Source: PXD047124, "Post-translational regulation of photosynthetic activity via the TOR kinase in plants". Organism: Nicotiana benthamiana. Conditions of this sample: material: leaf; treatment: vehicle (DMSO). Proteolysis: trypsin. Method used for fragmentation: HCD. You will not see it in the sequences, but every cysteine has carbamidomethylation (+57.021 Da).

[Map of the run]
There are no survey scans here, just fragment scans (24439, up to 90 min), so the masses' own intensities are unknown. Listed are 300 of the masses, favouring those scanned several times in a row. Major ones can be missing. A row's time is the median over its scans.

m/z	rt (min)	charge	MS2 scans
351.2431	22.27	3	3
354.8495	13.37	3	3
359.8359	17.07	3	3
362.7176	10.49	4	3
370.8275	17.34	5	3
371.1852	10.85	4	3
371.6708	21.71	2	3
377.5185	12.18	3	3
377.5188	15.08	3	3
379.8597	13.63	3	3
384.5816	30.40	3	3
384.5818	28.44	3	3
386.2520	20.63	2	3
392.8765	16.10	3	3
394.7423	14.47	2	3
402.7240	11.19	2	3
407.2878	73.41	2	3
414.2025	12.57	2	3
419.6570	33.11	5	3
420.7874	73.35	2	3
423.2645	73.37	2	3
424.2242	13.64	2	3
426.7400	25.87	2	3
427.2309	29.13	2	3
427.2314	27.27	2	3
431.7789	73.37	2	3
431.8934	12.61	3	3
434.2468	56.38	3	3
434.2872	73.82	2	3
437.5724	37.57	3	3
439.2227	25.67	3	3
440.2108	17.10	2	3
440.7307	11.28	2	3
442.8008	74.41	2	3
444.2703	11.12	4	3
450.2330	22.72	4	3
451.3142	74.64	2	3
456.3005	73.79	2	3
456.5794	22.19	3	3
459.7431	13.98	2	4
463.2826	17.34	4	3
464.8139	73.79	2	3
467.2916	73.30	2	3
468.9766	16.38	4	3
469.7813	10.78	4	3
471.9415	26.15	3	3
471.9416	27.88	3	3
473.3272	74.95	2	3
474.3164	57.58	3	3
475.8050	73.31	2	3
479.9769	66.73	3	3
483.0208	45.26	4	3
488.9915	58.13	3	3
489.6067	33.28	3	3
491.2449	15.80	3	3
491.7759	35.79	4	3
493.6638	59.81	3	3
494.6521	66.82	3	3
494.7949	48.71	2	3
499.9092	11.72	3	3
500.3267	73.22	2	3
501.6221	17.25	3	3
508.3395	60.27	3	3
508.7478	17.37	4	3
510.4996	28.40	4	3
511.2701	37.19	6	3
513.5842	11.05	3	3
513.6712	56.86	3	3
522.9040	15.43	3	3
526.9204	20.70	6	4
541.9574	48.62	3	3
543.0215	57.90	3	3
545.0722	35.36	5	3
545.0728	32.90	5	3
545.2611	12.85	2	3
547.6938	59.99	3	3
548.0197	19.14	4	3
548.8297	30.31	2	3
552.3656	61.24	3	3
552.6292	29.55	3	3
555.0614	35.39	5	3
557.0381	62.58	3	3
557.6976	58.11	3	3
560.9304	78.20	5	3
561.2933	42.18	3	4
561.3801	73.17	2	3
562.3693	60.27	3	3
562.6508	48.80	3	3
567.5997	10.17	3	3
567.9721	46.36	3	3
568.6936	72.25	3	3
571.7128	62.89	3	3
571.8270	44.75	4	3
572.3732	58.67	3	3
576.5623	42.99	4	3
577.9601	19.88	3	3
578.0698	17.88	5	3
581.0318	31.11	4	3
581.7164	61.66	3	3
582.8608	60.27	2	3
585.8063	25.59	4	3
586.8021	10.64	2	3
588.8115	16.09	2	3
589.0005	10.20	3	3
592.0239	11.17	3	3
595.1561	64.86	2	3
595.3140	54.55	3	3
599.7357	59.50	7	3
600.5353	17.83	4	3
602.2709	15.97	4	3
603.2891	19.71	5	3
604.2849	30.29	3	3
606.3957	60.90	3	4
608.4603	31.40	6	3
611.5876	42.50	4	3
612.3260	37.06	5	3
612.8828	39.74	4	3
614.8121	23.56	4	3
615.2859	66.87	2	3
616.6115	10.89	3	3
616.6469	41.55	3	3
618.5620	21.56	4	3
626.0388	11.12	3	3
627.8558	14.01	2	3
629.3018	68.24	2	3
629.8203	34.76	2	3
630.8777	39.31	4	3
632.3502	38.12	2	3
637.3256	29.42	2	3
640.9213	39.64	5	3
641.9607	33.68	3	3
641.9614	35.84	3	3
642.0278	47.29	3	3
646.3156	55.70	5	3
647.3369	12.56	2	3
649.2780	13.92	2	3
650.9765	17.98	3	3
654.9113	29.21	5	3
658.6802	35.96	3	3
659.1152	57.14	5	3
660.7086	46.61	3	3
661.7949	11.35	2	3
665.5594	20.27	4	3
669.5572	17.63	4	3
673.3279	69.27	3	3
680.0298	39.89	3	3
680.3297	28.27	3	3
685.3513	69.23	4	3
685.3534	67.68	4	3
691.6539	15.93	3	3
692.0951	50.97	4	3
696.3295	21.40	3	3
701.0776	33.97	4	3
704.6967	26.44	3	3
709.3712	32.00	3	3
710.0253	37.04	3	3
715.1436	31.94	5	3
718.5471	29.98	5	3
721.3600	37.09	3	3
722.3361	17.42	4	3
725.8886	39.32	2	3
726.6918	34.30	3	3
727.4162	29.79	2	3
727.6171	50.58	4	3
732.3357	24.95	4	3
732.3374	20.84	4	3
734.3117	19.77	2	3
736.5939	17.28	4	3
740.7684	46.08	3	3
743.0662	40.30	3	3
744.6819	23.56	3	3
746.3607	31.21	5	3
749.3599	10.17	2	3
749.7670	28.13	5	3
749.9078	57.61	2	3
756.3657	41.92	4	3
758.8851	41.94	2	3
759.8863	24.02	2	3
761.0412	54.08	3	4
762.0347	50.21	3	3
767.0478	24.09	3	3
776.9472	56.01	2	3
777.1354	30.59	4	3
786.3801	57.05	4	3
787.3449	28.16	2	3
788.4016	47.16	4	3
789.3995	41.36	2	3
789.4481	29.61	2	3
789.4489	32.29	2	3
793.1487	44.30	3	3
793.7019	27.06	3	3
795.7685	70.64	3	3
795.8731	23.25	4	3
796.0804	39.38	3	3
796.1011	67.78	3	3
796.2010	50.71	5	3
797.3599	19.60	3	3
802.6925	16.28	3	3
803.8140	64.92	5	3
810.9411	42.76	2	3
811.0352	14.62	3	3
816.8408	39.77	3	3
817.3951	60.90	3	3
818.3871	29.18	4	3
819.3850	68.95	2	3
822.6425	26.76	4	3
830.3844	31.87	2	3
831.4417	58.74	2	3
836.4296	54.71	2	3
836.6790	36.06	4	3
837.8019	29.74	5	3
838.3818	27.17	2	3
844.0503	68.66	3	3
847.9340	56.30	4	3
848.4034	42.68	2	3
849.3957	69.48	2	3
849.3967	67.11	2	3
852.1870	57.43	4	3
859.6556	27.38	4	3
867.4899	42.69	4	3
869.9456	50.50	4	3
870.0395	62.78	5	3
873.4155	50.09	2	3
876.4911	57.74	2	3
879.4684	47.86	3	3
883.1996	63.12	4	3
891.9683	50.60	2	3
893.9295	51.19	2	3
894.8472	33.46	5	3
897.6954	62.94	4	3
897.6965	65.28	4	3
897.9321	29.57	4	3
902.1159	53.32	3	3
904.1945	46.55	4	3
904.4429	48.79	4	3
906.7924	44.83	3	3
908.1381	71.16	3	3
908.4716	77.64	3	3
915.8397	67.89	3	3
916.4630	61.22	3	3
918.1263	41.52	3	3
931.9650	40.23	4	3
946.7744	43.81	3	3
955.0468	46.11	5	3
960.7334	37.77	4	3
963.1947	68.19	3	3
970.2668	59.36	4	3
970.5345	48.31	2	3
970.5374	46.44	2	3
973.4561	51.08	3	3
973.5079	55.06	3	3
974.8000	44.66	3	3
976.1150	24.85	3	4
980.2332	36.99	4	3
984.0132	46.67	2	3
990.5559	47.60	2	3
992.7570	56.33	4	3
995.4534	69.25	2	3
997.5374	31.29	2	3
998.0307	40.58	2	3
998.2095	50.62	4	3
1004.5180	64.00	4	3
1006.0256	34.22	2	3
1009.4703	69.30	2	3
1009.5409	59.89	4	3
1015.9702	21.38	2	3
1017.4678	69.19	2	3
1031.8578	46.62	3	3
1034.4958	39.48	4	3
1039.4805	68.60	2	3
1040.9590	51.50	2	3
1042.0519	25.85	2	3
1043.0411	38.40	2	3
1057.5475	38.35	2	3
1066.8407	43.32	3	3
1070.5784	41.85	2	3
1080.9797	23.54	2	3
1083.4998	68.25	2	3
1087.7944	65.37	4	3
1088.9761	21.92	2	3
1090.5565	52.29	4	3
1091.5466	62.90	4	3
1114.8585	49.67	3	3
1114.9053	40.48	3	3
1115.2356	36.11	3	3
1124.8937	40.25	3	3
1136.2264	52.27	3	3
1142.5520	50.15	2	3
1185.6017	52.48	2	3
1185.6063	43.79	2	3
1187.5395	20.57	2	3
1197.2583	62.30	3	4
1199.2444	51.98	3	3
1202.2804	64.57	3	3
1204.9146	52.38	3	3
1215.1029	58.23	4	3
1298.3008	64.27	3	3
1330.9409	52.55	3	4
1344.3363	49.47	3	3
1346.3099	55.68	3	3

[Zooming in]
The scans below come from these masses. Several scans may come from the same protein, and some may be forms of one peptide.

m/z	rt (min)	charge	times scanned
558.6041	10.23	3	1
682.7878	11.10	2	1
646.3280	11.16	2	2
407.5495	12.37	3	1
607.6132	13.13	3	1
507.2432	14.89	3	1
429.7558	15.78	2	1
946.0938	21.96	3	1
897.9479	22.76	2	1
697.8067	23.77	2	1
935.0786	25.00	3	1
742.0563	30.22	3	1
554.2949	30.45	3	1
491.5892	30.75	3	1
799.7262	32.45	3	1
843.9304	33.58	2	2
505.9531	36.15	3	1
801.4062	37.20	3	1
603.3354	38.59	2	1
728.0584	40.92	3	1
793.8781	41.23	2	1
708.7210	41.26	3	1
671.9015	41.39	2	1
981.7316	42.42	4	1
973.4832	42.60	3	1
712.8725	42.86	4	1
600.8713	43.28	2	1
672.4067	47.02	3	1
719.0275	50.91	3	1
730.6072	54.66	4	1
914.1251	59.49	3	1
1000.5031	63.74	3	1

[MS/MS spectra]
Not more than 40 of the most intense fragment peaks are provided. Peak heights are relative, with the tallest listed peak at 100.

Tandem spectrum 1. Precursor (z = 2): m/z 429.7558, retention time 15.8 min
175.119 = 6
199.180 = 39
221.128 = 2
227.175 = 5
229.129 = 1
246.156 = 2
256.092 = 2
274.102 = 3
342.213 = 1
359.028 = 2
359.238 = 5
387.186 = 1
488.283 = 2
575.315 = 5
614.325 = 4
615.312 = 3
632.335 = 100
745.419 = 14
Ranked matches:
  IIGDTLAR, very high, 99%
Peak annotations:
632.335 → y6
199.180 → a2
745.419 → y7
175.119 → y1
575.315 → y5
227.175 → b2
359.238 → y3
614.325 → y6-18
274.102 → int(GDT)
615.312 → y6-17
256.092 → int(GDT-18)
246.156 → y2
387.186 → int(IGDT)
229.129 → y2-17
342.213 → y3-17

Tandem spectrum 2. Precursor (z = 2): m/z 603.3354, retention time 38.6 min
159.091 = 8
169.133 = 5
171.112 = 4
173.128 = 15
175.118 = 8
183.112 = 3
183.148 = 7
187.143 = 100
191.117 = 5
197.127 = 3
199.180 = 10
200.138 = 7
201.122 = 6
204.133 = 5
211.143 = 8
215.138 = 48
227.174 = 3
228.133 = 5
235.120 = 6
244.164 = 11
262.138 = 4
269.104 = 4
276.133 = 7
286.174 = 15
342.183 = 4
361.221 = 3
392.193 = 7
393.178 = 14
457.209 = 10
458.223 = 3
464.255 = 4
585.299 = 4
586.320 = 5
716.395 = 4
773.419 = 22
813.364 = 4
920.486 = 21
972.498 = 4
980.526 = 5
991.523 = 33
Ranked matches:
  TLAFGIPIMDK, very high, 99%
Peak annotations:
187.143 → a2
215.138 → b2
991.523 → y9
773.419 → y7
920.486 → y8
286.174 → b3
393.178 → y3
457.209 → int(PIMD)
211.143 → int(IP)
183.148 → int(IP-28)
276.133 → int(AFG)
171.112 → int(GI)
585.299 → y5-18
716.395 → y6
342.183 → int(PIM)
262.138 → y2
197.127 → b2-18

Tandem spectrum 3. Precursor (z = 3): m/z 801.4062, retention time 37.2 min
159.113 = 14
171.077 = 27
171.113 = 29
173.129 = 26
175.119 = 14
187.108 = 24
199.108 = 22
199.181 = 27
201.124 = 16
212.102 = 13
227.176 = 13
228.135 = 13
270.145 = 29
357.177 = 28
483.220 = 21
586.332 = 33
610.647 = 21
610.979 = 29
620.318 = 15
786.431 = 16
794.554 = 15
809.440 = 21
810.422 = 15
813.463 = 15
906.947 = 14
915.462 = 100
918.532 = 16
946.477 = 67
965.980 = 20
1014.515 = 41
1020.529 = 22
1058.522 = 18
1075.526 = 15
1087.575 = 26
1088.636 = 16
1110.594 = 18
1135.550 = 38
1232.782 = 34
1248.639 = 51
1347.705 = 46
Ranked matches:
  VSTSPTPDGNVVIDSFHQFAGVK, high, 90%
Peak annotations:
915.462 → y17^2
1248.639 → y11
1347.705 → y12
1014.515 → y19^2
1135.550 → y10
171.113 → int(PT-28)
270.145 → b3-18
357.177 → b4-18
187.108 → b2
199.108 → int(PT)
1020.529 → y9
483.220 → int(PDGNV)
965.980 → y18^2
786.431 → y7
159.113 → a2
906.947 → y17-17^2
228.135 → int(AGV)

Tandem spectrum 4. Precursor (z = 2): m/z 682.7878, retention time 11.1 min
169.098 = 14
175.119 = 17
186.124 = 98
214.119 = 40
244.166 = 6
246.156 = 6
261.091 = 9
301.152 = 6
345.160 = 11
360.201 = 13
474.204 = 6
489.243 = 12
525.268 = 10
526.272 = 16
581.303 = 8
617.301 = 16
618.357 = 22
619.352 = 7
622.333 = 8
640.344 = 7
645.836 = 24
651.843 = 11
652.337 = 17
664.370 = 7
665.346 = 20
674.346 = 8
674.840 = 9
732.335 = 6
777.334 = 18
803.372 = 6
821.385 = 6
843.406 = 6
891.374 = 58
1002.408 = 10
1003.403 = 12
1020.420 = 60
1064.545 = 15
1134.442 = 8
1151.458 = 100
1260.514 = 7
Ranked matches:
  NVMENCQENAR, very high, 99%
Peak annotations:
1151.458 → y9
186.124 → a2
1020.420 → y8
891.374 → y7
214.119 → b2
777.334 → y6
175.119 → y1
617.301 → y5
360.201 → y3
489.243 → y4
1003.403 → y8-18 iso1
345.160 → b3
1002.408 → y8-18
261.091 → int(ME)
1134.442 → y9-17
246.156 → y2
474.204 → b4

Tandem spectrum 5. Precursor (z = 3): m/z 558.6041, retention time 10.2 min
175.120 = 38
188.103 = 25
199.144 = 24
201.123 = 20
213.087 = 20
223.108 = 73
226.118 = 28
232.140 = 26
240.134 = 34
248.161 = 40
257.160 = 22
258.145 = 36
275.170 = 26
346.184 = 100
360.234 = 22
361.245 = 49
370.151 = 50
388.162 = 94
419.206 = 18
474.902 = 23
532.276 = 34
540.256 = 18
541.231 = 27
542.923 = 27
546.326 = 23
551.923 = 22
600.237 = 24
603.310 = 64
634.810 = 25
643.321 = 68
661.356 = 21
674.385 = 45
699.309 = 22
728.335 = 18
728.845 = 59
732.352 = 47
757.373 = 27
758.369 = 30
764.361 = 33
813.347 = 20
Ranked matches:
  SYHPDVNKEAGAEQK selected as M+1, very high, 99%
Peak annotations:
388.162 → b3
223.108 → a2
643.321 → y12^2
603.310 → y6
370.151 → b3-18
732.352 → y7
258.145 → y2-17
532.276 → y5
275.170 → y2
634.810 → y12-17^2
600.237 → b5
474.902 → y13^3
257.160 → y2-18
699.309 → b6
813.347 → b7
213.087 → int(PD)

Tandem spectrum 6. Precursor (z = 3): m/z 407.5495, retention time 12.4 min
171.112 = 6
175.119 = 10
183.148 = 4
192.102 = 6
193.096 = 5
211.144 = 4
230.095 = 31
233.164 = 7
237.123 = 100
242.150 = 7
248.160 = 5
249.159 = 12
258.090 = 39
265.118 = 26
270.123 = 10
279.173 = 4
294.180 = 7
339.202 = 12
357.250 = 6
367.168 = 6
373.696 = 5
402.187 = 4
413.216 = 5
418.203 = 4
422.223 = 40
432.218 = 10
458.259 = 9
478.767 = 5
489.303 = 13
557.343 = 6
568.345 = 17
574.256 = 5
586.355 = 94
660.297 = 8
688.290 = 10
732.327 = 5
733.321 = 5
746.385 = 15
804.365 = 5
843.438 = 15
Ranked matches: no reliable match

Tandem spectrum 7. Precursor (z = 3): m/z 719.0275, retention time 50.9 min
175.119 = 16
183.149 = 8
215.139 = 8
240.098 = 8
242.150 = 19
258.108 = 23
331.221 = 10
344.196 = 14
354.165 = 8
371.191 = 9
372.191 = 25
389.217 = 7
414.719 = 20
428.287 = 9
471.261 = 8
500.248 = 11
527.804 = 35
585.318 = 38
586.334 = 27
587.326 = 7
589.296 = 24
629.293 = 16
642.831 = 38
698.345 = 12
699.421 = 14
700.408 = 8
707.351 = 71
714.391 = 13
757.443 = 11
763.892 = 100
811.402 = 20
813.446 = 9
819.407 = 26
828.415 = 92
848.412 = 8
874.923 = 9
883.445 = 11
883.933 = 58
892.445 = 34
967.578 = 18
Ranked matches:
  (pyro)-QFIQELEDDILPAEAERR, very high, 99%
Peak annotations:
763.892 → y13^2
828.415 → y14^2
707.351 → y12^2
883.933 → y15-17^2
642.831 → y11^2
585.318 → y10^2
527.804 → y9^2
892.445 → y15^2
819.407 → y14-18^2
372.191 → b3
258.108 → int(QE)
414.719 → y7^2
811.402 → y7-17
242.150 → int(IQ)
629.293 → b5
175.119 → y1
344.196 → a3
698.345 → y12-18^2
500.248 → b4
883.445 → y15-18^2
331.221 → y2
371.191 → int(IQE)
471.261 → y8^2
240.098 → int(QE-18)
389.217 → int(FIQ)

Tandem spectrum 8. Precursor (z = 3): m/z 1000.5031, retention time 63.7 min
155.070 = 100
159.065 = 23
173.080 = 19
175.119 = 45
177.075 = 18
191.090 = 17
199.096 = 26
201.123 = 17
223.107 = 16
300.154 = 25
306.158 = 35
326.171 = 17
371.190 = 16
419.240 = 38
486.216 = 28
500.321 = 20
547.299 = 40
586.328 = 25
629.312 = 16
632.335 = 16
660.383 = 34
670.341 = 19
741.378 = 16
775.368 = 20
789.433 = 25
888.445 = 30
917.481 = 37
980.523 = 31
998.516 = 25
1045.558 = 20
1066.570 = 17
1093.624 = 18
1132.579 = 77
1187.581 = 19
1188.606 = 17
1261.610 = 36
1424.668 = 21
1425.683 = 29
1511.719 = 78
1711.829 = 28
Ranked matches:
  IDAADLAAFLADVTVSYESQQEIQLMR selected as M+2, very high, 99%
Peak annotations:
1511.719 → y12
1132.579 → y9
175.119 → y1
547.299 → y4
419.240 → y3
917.481 → y7
1261.610 → y10
306.158 → y2
660.383 → y5
888.445 → b9
1425.683 → y11 iso1
1711.829 → y14
486.216 → b5
789.433 → y6
300.154 → b3
1424.668 → y11
1045.558 → y8
1187.581 → b12
670.341 → b7
201.123 → a2
371.190 → b4
741.378 → b8

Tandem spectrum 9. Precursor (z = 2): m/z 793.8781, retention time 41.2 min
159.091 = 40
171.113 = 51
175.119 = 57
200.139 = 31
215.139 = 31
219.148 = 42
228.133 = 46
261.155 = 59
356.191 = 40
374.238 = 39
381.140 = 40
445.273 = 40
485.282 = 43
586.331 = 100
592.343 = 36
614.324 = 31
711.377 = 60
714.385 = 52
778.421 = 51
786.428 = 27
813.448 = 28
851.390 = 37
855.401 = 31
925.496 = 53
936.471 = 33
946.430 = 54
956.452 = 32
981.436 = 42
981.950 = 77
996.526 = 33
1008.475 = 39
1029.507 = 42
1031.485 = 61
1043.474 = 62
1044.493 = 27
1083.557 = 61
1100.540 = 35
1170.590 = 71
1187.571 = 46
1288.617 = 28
Ranked matches:
  EGTESSAFWFALGGK, very high, 99%
Peak annotations:
1170.590 → y11
1083.557 → y10
261.155 → y3
925.496 → y8
778.421 → y7
228.133 → int(LGG)
445.273 → y5
159.091 → immonium W
374.238 → y4
592.343 → y6
996.526 → y9

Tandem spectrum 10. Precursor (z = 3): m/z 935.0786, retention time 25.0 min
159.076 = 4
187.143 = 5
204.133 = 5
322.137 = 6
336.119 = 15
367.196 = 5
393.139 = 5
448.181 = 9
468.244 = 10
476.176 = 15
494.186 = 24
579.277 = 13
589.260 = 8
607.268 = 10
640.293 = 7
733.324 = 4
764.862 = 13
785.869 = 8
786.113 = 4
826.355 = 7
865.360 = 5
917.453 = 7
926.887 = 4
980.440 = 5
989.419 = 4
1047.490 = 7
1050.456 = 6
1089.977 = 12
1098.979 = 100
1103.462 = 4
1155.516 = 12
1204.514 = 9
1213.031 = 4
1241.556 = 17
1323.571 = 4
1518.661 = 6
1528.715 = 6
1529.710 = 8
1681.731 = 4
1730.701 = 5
Ranked matches: not identified

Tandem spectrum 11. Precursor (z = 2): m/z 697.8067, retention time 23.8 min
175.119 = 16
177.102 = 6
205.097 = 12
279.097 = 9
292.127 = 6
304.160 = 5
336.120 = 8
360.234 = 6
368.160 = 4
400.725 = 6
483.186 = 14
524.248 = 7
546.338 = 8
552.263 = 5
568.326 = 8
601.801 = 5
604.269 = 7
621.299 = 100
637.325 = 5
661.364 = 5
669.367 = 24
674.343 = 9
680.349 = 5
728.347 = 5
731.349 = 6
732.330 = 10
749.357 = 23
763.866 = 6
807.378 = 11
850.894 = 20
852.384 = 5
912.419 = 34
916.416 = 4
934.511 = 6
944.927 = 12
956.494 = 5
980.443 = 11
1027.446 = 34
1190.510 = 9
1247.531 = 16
Ranked matches:
  FGYDYQPGYER, very high, 99%
Peak annotations:
621.299 → y5
1027.446 → y8
912.419 → y7
749.357 → y6
1247.531 → y10
175.119 → y1
483.186 → b4
205.097 → b2
732.330 → y6-17
1190.510 → y9
279.097 → int(YD)
336.120 → int(GYD)
524.248 → y4
604.269 → y5-17
177.102 → a2
292.127 → int(YQ)
731.349 → y6-18
304.160 → y2
368.160 → b3

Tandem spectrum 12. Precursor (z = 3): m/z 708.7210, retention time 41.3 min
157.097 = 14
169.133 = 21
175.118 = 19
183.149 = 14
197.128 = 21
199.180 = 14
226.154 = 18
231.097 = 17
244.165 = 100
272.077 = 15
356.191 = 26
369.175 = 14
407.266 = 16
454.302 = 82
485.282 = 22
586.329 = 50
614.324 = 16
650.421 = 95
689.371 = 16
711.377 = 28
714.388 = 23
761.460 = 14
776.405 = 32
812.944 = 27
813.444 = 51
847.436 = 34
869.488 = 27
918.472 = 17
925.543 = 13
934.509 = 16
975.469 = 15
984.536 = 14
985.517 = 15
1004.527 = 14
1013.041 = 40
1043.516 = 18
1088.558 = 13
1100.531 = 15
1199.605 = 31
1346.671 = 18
Ranked matches:
  VGTEIWRIEDFQPVPLPK, very high, 99%
Peak annotations:
244.165 → y2
650.421 → y6
454.302 → y4
813.444 → y13^2 iso1
1013.041 → y17^2
1199.605 → b10
812.944 → y13^2
869.488 → y14^2
197.128 → int(PV)
169.133 → int(PV-28)
1346.671 → b11
226.154 → y2-18
231.097 → int(TE)
407.266 → int(PVPL)
157.097 → b2
761.460 → y7-17
1004.527 → y17-17^2
369.175 → b4-18
984.536 → y16^2
925.543 → y8

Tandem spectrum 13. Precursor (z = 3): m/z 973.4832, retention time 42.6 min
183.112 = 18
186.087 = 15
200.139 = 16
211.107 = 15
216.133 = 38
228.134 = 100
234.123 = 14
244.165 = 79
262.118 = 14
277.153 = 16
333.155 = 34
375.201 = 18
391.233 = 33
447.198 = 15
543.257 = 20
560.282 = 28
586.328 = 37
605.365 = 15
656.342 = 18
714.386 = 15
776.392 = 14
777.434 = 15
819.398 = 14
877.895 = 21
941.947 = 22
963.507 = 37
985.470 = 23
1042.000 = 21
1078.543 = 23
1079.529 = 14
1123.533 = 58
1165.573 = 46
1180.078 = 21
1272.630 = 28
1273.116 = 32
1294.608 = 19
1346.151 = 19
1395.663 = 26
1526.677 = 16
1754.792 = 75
Ranked matches:
  INFGQIYLSKPMMTESDGETATLFPK, very high, 99%
Peak annotations:
228.134 → b2
244.165 → y2
1754.792 → y16
1123.533 → y20^2
1165.573 → y11
216.133 → int(SK)
963.507 → y9
333.155 → int(FGQ)
391.233 → y3
1272.630 → y23^2
560.282 → b5
1395.663 → y13
1078.543 → y10
985.470 → y18^2
941.947 → y17^2
1042.000 → y19^2
877.895 → y16^2
1180.078 → y21^2
543.257 → b5-17
1346.151 → y24^2
1294.608 → y12
656.342 → b6-17
375.201 → b3
200.139 → a2
1526.677 → y14
277.153 → int(IY)
211.107 → b2-17
186.087 → int(GQ)
447.198 → int(NFGQ)
605.365 → y5
262.118 → int(NF)
819.398 → b7-17
234.123 → int(NF-28)

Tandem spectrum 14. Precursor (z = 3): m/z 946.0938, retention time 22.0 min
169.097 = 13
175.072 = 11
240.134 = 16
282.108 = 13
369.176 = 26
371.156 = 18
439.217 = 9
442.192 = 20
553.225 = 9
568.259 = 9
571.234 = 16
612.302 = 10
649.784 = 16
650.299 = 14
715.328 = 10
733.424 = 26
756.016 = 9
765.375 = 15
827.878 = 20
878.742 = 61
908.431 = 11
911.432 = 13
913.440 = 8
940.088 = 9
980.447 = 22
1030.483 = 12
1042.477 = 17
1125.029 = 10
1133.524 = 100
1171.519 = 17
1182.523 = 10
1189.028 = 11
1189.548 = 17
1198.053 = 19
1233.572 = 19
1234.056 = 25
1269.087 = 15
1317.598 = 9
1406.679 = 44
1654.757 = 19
Ranked matches:
  DSPAAEPQEKEPEEKEMTLEEYEK, very high, 99%
Peak annotations:
1133.524 → y18^2
878.742 → y22^3
369.176 → int(PAAE)
827.878 → y13^2
442.192 → b5
1654.757 → y13
1233.572 → y20^2
1198.053 → y19^2
371.156 → b4
1189.548 → y19-17^2
1042.477 → y8
1171.519 → y9
571.234 → b6
240.134 → int(PAA)
1269.087 → y21^2
169.097 → int(PA)
282.108 → b3-18
911.432 → y7
175.072 → a2
1189.028 → y19-18^2
612.302 → int(PQEKE)
1182.523 → b11
568.259 → y4
439.217 → y3
553.225 → b6-18
940.088 → precursor-18^3
1317.598 → y22^2

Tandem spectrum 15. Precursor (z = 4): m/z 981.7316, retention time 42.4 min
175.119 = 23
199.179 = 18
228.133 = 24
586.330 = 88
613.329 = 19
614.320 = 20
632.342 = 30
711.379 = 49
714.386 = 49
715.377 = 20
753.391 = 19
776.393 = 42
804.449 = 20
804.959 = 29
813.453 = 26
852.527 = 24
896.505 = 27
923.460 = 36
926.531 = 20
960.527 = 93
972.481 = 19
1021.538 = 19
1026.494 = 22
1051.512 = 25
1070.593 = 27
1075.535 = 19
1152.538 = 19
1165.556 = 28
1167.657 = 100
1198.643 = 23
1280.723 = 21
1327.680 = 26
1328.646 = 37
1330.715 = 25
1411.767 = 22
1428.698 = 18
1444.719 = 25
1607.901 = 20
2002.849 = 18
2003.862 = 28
Ranked matches:
  VREDLYFQNYMNDENAPGGTPVMLPSMPIEKPLR selected as M+2, high, 85%
Peak annotations:
1167.657 → y10
960.527 → y18^2
776.393 → b6
1328.646 → b10
923.460 → b7
2003.862 → b16 iso1
1165.556 → b9
1070.593 → y9
1051.512 → b8
852.527 → y7
175.119 → y1
1411.767 → y12
1280.723 → y11
1607.901 → y14
804.449 → y14^2
613.329 → b5
2002.849 → b16

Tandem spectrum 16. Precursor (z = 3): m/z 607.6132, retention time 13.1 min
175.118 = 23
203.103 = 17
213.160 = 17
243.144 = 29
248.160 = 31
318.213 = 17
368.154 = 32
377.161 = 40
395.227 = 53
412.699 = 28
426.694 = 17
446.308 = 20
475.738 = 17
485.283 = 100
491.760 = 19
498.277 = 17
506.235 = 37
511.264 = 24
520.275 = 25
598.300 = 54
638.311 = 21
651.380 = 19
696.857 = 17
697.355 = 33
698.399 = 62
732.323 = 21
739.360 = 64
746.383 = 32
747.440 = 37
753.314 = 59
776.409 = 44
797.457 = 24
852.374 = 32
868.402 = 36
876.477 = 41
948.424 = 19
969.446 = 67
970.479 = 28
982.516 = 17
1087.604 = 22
Ranked matches:
  KGHDGEEVTETQDFTK, high, 90%
Peak annotations:
969.446 → y8
739.360 → y6
753.314 → b7
395.227 → y3
377.161 → b7^2
868.402 → y7
852.374 → b8
368.154 → b7-18^2
248.160 → y2
638.311 → y5
426.694 → b8^2

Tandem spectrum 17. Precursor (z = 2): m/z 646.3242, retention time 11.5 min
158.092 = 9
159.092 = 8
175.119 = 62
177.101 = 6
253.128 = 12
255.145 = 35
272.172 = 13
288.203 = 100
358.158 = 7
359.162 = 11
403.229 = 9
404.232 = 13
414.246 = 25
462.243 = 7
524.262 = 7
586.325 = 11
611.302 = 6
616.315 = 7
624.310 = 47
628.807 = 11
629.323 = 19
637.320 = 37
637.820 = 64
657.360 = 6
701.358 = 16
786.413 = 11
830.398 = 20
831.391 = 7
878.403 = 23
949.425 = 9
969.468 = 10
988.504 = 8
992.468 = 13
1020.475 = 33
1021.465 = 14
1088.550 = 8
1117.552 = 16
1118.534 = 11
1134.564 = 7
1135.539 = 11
Ranked matches:
  TGFREGTEAAPR, very high, 99%
Peak annotations:
175.119 → y1
637.320 → precursor-18^2
255.145 → y2-17
1020.475 → b10
414.246 → y4
878.403 → b8
830.398 → y8
701.358 → y7
272.172 → y2
969.468 → y9-17
158.092 → y1-17
462.243 → b4

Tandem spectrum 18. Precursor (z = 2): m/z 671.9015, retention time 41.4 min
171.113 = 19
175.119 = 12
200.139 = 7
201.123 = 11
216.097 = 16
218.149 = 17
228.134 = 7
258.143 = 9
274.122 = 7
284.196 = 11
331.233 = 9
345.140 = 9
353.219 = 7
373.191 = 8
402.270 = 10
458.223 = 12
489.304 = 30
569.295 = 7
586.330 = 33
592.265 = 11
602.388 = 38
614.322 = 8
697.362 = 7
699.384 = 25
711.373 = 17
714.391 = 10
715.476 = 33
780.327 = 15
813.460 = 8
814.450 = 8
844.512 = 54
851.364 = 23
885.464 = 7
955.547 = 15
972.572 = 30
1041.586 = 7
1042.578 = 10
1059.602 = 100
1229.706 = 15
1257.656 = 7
Ranked matches:
  LGISQEIISALAK, very high, 99%
Peak annotations:
1059.602 → y10
844.512 → y8
602.388 → y6
715.476 → y7
489.304 → y5
972.572 → y9
171.113 → b2
218.149 → y2
216.097 → int(SQ)
1229.706 → y12
955.547 → y9-17
458.223 → int(ISQE)
201.123 → y2-17
284.196 → b3
1042.578 → y10-17
402.270 → y4
331.233 → y3
258.143 → int(GIS)
345.140 → int(SQE)
1041.586 → y10-18
353.219 → b4-18
200.139 → y2-18

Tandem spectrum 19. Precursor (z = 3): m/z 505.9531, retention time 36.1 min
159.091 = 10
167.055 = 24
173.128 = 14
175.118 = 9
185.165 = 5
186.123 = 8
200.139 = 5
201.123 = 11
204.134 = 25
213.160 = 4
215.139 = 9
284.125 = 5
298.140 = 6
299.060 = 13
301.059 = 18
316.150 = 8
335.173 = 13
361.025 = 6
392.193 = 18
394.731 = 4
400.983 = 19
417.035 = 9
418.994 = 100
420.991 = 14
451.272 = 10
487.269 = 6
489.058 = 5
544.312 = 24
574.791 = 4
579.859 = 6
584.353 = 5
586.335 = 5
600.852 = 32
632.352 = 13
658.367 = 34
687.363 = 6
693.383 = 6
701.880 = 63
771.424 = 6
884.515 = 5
Ranked matches:
  LSDLWIRPVFGGR, very high, 99%
Peak annotations:
701.880 → y12^2
658.367 → y11^2
600.852 → y10^2
544.312 → y9^2
173.128 → a2
632.352 → y6
201.123 → b2
451.272 → y8^2
159.091 → immonium W
175.118 → y1
316.150 → b3
693.383 → y12-17^2
771.424 → y7-17
298.140 → b3-18
884.515 → b7
394.731 → y7^2

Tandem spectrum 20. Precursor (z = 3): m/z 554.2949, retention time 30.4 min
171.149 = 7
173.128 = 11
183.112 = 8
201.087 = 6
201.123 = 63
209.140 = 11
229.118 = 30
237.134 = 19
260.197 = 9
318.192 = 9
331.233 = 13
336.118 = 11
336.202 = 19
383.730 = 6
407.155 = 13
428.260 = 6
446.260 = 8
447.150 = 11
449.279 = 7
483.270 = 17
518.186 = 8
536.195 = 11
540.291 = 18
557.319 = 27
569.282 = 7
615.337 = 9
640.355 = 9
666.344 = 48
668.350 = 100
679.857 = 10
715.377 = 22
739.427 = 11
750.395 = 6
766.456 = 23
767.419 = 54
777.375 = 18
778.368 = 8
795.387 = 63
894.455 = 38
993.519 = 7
Ranked matches:
  HVVFGQVVEGYDAIK, moderate, 75%
Peak annotations:
668.350 → b6
201.123 → int(VE-28)
795.387 → y7
767.419 → b7
666.344 → y6
894.455 → y8
229.118 → int(VE)
336.202 → b3
237.134 → b2
540.291 → b5
777.375 → y7-18
483.270 → b4
407.155 → int(GYDA)
331.233 → y3
739.427 → a7
209.140 → a2
336.118 → int(GYD)
260.197 → y2
318.192 → b3-18
640.355 → a6
446.260 → y4
993.519 → y9
750.395 → b7-17

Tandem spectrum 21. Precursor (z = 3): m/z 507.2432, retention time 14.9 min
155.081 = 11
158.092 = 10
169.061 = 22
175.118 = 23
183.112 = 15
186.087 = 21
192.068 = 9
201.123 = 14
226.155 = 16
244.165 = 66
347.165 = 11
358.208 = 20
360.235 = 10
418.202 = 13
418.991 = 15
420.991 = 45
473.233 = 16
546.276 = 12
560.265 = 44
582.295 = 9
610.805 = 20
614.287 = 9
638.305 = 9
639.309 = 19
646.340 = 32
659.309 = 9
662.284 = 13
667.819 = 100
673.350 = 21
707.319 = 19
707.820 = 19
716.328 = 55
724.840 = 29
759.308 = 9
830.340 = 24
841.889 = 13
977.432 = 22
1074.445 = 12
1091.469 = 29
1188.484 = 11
Ranked matches:
  ANGGERFDLSDNPK, very high, 99%
Peak annotations:
667.819 → y12^2
244.165 → y2
716.328 → y13-17^2
560.265 → y5
724.840 → y13^2
830.340 → b8-17
169.061 → b2-17
186.087 → b2
673.350 → y6
358.208 → y3
639.309 → y11^2
473.233 → y4
226.155 → y2-18
183.112 → int(LS-18)
201.123 → int(LS)
546.276 → y9^2
158.092 → a2
659.309 → y12-17^2

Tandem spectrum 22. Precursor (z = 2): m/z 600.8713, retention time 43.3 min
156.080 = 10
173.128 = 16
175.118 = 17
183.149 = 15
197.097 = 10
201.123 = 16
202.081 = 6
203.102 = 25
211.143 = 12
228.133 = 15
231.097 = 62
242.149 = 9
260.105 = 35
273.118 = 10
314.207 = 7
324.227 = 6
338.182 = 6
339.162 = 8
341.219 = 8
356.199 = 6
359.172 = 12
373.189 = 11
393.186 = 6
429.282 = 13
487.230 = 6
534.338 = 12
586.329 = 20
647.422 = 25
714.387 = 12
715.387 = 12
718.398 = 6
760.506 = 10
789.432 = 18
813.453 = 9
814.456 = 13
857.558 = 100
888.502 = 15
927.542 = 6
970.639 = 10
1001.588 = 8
Ranked matches:
  TEIPIIIVFR, very high, 99%
Peak annotations:
857.558 → y7
231.097 → b2
203.102 → a2
647.422 → y5
175.118 → y1
183.149 → int(IP-28)
429.282 → y7^2
534.338 → y4
211.143 → int(IP)
970.639 → y8
760.506 → y6
324.227 → int(IPI)

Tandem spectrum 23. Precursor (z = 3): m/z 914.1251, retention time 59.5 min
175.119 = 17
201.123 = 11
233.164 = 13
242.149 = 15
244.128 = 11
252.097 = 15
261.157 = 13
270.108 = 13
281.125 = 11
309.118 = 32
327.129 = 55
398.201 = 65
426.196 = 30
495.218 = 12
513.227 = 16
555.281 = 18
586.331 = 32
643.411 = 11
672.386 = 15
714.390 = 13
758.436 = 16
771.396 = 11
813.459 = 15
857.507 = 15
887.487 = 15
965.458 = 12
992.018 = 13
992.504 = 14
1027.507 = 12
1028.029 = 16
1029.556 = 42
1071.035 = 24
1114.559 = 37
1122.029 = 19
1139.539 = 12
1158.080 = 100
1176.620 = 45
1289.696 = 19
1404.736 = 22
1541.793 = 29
Ranked matches:
  (pyro)-QASGVSSSALQEAHDIFGDVDELLLR, high, 90%
Peak annotations:
1158.080 → y21^2
398.201 → a5
327.129 → b4
1176.620 → y10
1029.556 → y9
1114.559 → y20^2
309.118 → b4-18
426.196 → b5
1541.793 → y13
1071.035 → y19^2
1404.736 → y12
1289.696 → y11
175.119 → y1
513.227 → b6
758.436 → y6
242.149 → int(LQ)
857.507 → y7
252.097 → b3-18
992.018 → y17^2
233.164 → int(IF-28)
261.157 → int(IF)
270.108 → b3
495.218 → b6-18
643.411 → y5
244.128 → int(SGV)
771.396 → y13^2

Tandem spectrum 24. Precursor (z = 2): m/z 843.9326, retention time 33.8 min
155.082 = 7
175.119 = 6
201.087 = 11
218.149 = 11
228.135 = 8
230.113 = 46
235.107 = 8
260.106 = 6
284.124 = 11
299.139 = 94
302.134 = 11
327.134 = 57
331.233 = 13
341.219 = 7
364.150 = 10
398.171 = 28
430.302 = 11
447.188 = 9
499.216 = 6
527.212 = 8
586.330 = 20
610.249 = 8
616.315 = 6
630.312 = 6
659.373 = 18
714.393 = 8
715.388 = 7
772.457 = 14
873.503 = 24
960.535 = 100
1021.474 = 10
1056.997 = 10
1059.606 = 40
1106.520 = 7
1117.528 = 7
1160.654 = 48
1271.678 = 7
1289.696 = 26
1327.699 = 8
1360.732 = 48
Ranked matches:
  YYAETVSTLNDVLAK, very high, 99%
Peak annotations:
960.535 → y9
299.139 → a2
327.134 → b2
1360.732 → y13
1160.654 → y11
1059.606 → y10
398.171 → b3
1289.696 → y12
873.503 → y8
659.373 → y6
772.457 → y7
331.233 → y3
284.124 → int(AET-18)
201.087 → int(AE)
430.302 → y4
302.134 → int(AET)
218.149 → y2
364.150 → int(YAE)
610.249 → b5-18
235.107 → int(YA)
228.135 → int(LN)
527.212 → b4
1271.678 → y12-18
499.216 → a4

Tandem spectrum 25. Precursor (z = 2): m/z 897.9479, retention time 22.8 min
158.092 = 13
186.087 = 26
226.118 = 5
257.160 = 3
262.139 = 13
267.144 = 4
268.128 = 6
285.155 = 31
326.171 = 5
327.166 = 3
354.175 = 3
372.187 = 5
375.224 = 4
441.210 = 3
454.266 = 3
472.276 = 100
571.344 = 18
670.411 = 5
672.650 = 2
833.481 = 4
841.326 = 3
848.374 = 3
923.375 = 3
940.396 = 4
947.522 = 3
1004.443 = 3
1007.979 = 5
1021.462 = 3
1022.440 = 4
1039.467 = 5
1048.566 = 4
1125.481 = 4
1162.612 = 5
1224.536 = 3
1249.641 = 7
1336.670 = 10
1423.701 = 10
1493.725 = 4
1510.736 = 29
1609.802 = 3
Ranked matches:
  NAVSSSSNTNYVVPLDK, very high, 99%
Peak annotations:
472.276 → y4
285.155 → b3
1510.736 → y14
186.087 → b2
571.344 → y5
262.139 → y2
158.092 → a2
1423.701 → y13
1336.670 → y12
1249.641 → y11
268.128 → b3-17
326.171 → int(PLD)
670.411 → y6
372.187 → b4
1162.612 → y10
1048.566 → y9
375.224 → y3
267.144 → b3-18
833.481 → y7
1125.481 → b11
454.266 → y4-18
947.522 → y8
257.160 → a3
441.210 → b5-18
848.374 → b9
354.175 → b4-18
1609.802 → y15

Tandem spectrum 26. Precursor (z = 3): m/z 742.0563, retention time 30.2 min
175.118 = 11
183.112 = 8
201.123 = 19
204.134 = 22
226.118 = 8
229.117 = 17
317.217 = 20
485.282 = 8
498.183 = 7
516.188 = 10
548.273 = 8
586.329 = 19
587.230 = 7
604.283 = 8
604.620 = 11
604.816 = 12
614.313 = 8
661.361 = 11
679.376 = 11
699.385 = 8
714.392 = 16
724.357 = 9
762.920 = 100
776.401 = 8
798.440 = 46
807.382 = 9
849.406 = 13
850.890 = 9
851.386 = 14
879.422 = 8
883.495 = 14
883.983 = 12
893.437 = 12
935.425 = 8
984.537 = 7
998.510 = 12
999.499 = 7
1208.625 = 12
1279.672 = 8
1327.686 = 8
Ranked matches:
  LDDDGLAPPGTRVSGEDVIIGK, high, 90%
Peak annotations:
762.920 → y15^2
798.440 → y16^2
204.134 → y2
317.217 → y3
201.123 → a2
229.117 → b2
714.392 → y14^2
883.495 → y18^2
998.510 → y20^2
516.188 → b5
498.183 → b5-18

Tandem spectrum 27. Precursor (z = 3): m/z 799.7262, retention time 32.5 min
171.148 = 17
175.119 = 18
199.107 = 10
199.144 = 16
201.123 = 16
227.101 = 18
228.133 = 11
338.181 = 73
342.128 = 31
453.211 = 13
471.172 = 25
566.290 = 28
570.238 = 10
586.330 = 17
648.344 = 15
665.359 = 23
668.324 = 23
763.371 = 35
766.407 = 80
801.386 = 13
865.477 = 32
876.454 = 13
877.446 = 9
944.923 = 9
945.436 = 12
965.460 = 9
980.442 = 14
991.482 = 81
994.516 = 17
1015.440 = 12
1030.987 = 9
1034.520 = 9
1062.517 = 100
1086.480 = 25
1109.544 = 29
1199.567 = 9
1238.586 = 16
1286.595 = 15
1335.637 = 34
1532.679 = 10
Ranked matches:
  LRSYQDLDAPEDEVTVIDYR, very high, 99%
Peak annotations:
1062.517 → b9
991.482 → b8
766.407 → y6
338.181 → y2
763.371 → b6
1335.637 → y11
865.477 → y7
342.128 → int(PED)
1109.544 → y9
566.290 → y4
471.172 → int(PEDE)
665.359 → y5
668.324 → y11^2
227.101 → int(PE)
175.119 → y1
994.516 → y8
201.123 → int(VT)
1238.586 → y10
648.344 → b5
876.454 → b7
453.211 → y3
570.238 → int(PEDEV)
199.107 → int(PE-28)
1532.679 → b13
1034.520 → a9

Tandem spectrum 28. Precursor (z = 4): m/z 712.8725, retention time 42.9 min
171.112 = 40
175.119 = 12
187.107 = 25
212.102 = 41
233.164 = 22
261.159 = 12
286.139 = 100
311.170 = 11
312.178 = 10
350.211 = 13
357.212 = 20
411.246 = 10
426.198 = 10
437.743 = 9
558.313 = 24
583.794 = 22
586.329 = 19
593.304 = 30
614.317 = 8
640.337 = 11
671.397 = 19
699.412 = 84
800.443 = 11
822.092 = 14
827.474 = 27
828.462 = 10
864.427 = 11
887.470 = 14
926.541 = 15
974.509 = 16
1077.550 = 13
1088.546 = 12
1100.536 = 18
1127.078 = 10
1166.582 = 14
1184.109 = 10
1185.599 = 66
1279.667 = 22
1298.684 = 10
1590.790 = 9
Ranked matches:
  GLDVPNVDLVVHYELPNSSEIFVHR, very high, 99%
Peak annotations:
286.139 → b3
1185.599 → y10
212.102 → int(PN)
171.112 → b2
593.304 → y10^2
558.313 → y4
233.164 → int(IF-28)
671.397 → y5
974.509 → y8
887.470 → y7
822.092 → y21^3
1077.550 → y18^2
261.159 → int(IF)
1088.546 → y9
175.119 → y1
864.427 → y14^2
800.443 → y6
311.170 → int(VPN)
1184.109 → y20^2
312.178 → y2
426.198 → int(DVPN)
411.246 → y3
1127.078 → y19^2
1298.684 → y11
1590.790 → y13

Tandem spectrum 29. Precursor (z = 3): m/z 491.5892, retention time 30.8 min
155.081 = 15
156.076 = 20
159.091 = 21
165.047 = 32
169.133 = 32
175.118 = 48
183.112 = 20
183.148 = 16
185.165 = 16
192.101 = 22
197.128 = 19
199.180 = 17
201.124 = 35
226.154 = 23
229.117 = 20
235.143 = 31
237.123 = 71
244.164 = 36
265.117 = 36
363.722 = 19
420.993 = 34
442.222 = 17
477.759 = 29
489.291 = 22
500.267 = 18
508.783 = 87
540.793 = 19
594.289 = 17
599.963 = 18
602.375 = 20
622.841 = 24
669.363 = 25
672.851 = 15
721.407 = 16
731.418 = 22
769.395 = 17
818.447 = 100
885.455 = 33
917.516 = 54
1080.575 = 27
Ranked matches:
  GAYTYVSELWRK, very high, 99%
Peak annotations:
818.447 → y6
917.516 → y7
1080.575 → y8
731.418 → y5
489.291 → y3
159.091 → immonium W
602.375 → y4
540.793 → y8^2
672.851 → y10^2

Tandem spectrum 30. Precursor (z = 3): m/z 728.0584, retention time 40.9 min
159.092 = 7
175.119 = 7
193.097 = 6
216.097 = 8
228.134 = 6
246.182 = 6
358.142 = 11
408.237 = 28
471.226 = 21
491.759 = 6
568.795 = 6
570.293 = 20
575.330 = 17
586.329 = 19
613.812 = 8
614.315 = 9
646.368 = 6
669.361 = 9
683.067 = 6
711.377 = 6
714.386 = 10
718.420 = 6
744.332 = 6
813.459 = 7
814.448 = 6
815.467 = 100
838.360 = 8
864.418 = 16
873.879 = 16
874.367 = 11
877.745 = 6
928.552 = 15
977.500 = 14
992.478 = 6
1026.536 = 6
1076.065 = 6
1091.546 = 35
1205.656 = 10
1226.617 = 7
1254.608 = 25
Ranked matches:
  VSSPHIDQLGGYLPMELVVK, high, 90%
Peak annotations:
815.467 → y7
1091.546 → b11
408.237 → y7^2
1254.608 → b12
471.226 → int(LPME)
570.293 → int(PMELV)
864.418 → b8
928.552 → y8
977.500 → b9
358.142 → int(PME)
1205.656 → y11
669.361 → int(PMELVV)
1226.617 → a12
718.420 → y6
228.134 → int(LGG)
246.182 → y2

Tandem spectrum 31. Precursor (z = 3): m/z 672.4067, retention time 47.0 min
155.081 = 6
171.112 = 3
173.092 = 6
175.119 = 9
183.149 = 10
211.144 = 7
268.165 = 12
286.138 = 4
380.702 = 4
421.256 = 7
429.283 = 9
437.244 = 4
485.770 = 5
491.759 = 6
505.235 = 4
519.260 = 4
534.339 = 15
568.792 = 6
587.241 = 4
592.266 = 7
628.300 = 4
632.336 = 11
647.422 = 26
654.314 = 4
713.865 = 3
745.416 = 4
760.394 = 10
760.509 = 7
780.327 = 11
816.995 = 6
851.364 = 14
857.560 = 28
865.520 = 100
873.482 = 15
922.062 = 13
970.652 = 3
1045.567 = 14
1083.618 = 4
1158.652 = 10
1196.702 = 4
Compared with scan 22, this peptide measures about 814.47 Da heavier. Recurring here: that scan's y1, y4, y5, y6, y7, y7^2 and y8. Moved by the same mass: that scan's b2 to 1045.567 (b9 here).
Ranked matches:
  ATLPYIRTEIPIIIVFR, very high, 99%
Peak annotations:
865.520 → y14^2
857.560 → y7
647.422 → y5
534.339 → y4
1045.567 → b9
922.062 → y15^2
268.165 → b3-18
1158.652 → b10
183.149 → int(LP-28)
760.394 → int(PYIRTE)
175.119 → y1
429.283 → y7^2
211.144 → int(LP)
760.509 → y6
421.256 → y3
155.081 → b2-18
816.995 → y13^2
173.092 → b2
970.652 → y8

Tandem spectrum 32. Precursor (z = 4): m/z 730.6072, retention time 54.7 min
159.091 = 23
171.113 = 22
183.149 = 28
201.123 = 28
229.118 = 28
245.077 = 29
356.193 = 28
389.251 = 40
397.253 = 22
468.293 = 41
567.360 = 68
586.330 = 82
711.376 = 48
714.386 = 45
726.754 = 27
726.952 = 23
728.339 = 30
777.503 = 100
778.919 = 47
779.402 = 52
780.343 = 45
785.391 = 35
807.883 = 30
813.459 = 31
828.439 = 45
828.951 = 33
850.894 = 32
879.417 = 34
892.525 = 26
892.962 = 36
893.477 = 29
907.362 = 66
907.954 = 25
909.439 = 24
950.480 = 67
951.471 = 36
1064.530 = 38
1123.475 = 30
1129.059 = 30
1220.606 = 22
Ranked matches:
  IGEDTFEDLDEVMDRYVDPLVAHLK, very high, 99%
Peak annotations:
777.503 → y7
567.360 → y5
950.480 → y16^2
907.362 → b8
778.919 → y13^2
828.439 → y14^2
468.293 → y4
389.251 → y7^2
1064.530 → y18^2
892.962 → y15^2
1129.059 → y19^2
245.077 → int(ED)
229.118 → int(DL)
201.123 → int(DL-28)
892.525 → y8
171.113 → b2
397.253 → y3

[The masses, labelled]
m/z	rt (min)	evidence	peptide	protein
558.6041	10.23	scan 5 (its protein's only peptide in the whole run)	SYHPDVNKEAGAEQK selected as M+1	DnaJ homolog 1, mitochondrial-like (A0A1U7WVH7) (rests on one peptide)
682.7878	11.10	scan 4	NVMENCQENAR	Glutamate decarboxylase (A0A1U7X1S0)
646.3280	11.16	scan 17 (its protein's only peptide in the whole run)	TGFREGTEAAPR	Ribosomal protein L37 (A0A1U7X657) (rests on one peptide)
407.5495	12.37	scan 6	unassigned	-
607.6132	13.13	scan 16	KGHDGEEVTETQDFTK	DNA-directed RNA polymerase subunit beta (A0A1U7VTM5)
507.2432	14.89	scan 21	ANGGERFDLSDNPK	Serrate RNA effector molecule isoform X1 (A0A1S3YCA1)
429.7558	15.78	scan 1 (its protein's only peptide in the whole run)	IIGDTLAR	arginine--tRNA ligase (A0A1U7WQ67) (rests on one peptide)
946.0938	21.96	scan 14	DSPAAEPQEKEPEEKEMTLEEYEK	Plasminogen activator inhibitor 1 RNA-binding protein-like isoform X1 (A0A1U7W0P3)
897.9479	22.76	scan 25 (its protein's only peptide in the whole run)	NAVSSSSNTNYVVPLDK	Uncharacterized protein LOC104236218 (A0A1U7XFH0) (rests on one peptide)
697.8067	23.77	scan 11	FGYDYQPGYER	Serrate RNA effector molecule isoform X1 (A0A1S3YCA1)
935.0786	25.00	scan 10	unassigned	-
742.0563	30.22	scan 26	LDDDGLAPPGTRVSGEDVIIGK	DNA-directed RNA polymerase subunit beta (A0A1U7VTM5)
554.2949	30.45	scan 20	HVVFGQVVEGYDAIK (uncertain)	-
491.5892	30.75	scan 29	GAYTYVSELWRK	Large ribosomal subunit protein eL15-like (A0AC58TUN3)
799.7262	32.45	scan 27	LRSYQDLDAPEDEVTVIDYR	Serrate RNA effector molecule isoform X1 (A0A1S3YCA1)
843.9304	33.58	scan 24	YYAETVSTLNDVLAK	16 kDa subunit of oxygen evolving system of photosystem II (A0A1U7XQ53)
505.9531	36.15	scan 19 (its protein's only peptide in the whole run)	LSDLWIRPVFGGR	FACT complex subunit (A0A1U7VSZ8) (rests on one peptide)
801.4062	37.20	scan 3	VSTSPTPDGNVVIDSFHQFAGVK	Transcription elongation factor spt6 (A0A1U7YJD0)
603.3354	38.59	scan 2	TLAFGIPIMDK	DEAD-box ATP-dependent RNA helicase 53-like (A0A1U7W9U7)
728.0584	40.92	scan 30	VSSPHIDQLGGYLPMELVVK	Probable quinone oxidoreductase isoform X1 (A0A1U7WD16)
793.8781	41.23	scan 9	EGTESSAFWFALGGK	Villin-3-like (A0A1U7YCN8)
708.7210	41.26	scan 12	VGTEIWRIEDFQPVPLPK	Villin-3-like (A0A1U7YCN8)
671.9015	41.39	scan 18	LGISQEIISALAK	DEAD-box ATP-dependent RNA helicase 53-like (A0A1U7W9U7)
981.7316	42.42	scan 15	VREDLYFQNYMNDENAPGGTPVMLPSMPIEKPLR selected as M+2	Serrate RNA effector molecule isoform X1 (A0A1S3YCA1)
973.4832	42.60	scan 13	INFGQIYLSKPMMTESDGETATLFPK	DNA-directed RNA polymerase subunit beta (A0A1U7VTM5)
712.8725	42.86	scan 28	GLDVPNVDLVVHYELPNSSEIFVHR	DEAD-box ATP-dependent RNA helicase 53-like (A0A1U7W9U7)
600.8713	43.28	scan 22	TEIPIIIVFR	DNA-directed RNA polymerase subunit beta (A0A1U7VTM5)
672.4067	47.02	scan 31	ATLPYIRTEIPIIIVFR	DNA-directed RNA polymerase subunit beta (A0A1U7VTM5)
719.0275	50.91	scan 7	(pyro)-QFIQELEDDILPAEAERR	Serrate RNA effector molecule isoform X1 (A0A1S3YCA1)
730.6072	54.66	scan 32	IGEDTFEDLDEVMDRYVDPLVAHLK	Transcription elongation factor spt6 (A0A1U7YJD0)
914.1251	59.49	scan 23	(pyro)-QASGVSSSALQEAHDIFGDVDELLLR	Transcription elongation factor spt6 (A0A1U7YJD0)
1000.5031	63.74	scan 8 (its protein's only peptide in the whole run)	IDAADLAAFLADVTVSYESQQEIQLMR selected as M+2	Uncharacterized protein LOC104230414 (A0A1U7X4X5) (rests on one peptide)

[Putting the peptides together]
- Scans 2, 18 and 28: 3 peptides of DEAD-box ATP-dependent RNA helicase 53-like (LOC104221626, A0A1U7W9U7, Nicotiana sylvestris). These scans cover residues 104-116, 150-160 and 406-430 of its 643 residues.
- Scans 3, 23 and 32: 3 peptides of Transcription elongation factor spt6 (LOC104249461, A0A1U7YJD0, Nicotiana sylvestris). These scans cover residues 224-249, 604-626 and 1338-1362 of its 1643 residues.
- Scans 7, 11, 15, 21 and 27: 5 peptides of Serrate RNA effector molecule isoform X1 (LOC107774571, A0A1S3YCA1, Nicotiana tabacum). These scans cover residues 146-156, 211-228, 549-582, 605-618 and 727-746 of its 748 residues.
- Scans 9 and 12: 2 peptides of Villin-3-like (LOC104245759, A0A1U7YCN8, Nicotiana sylvestris). These scans cover residues 19-36 and 591-605 of its 950 residues.
- Scans 13, 16, 22, 26 and 31: 5 peptides of DNA-directed RNA polymerase subunit beta (LOC104216839, A0A1U7VTM5, Nicotiana sylvestris). These scans cover residues 87-112, 136-151, 262-278 and 855-876 of its 1191 residues.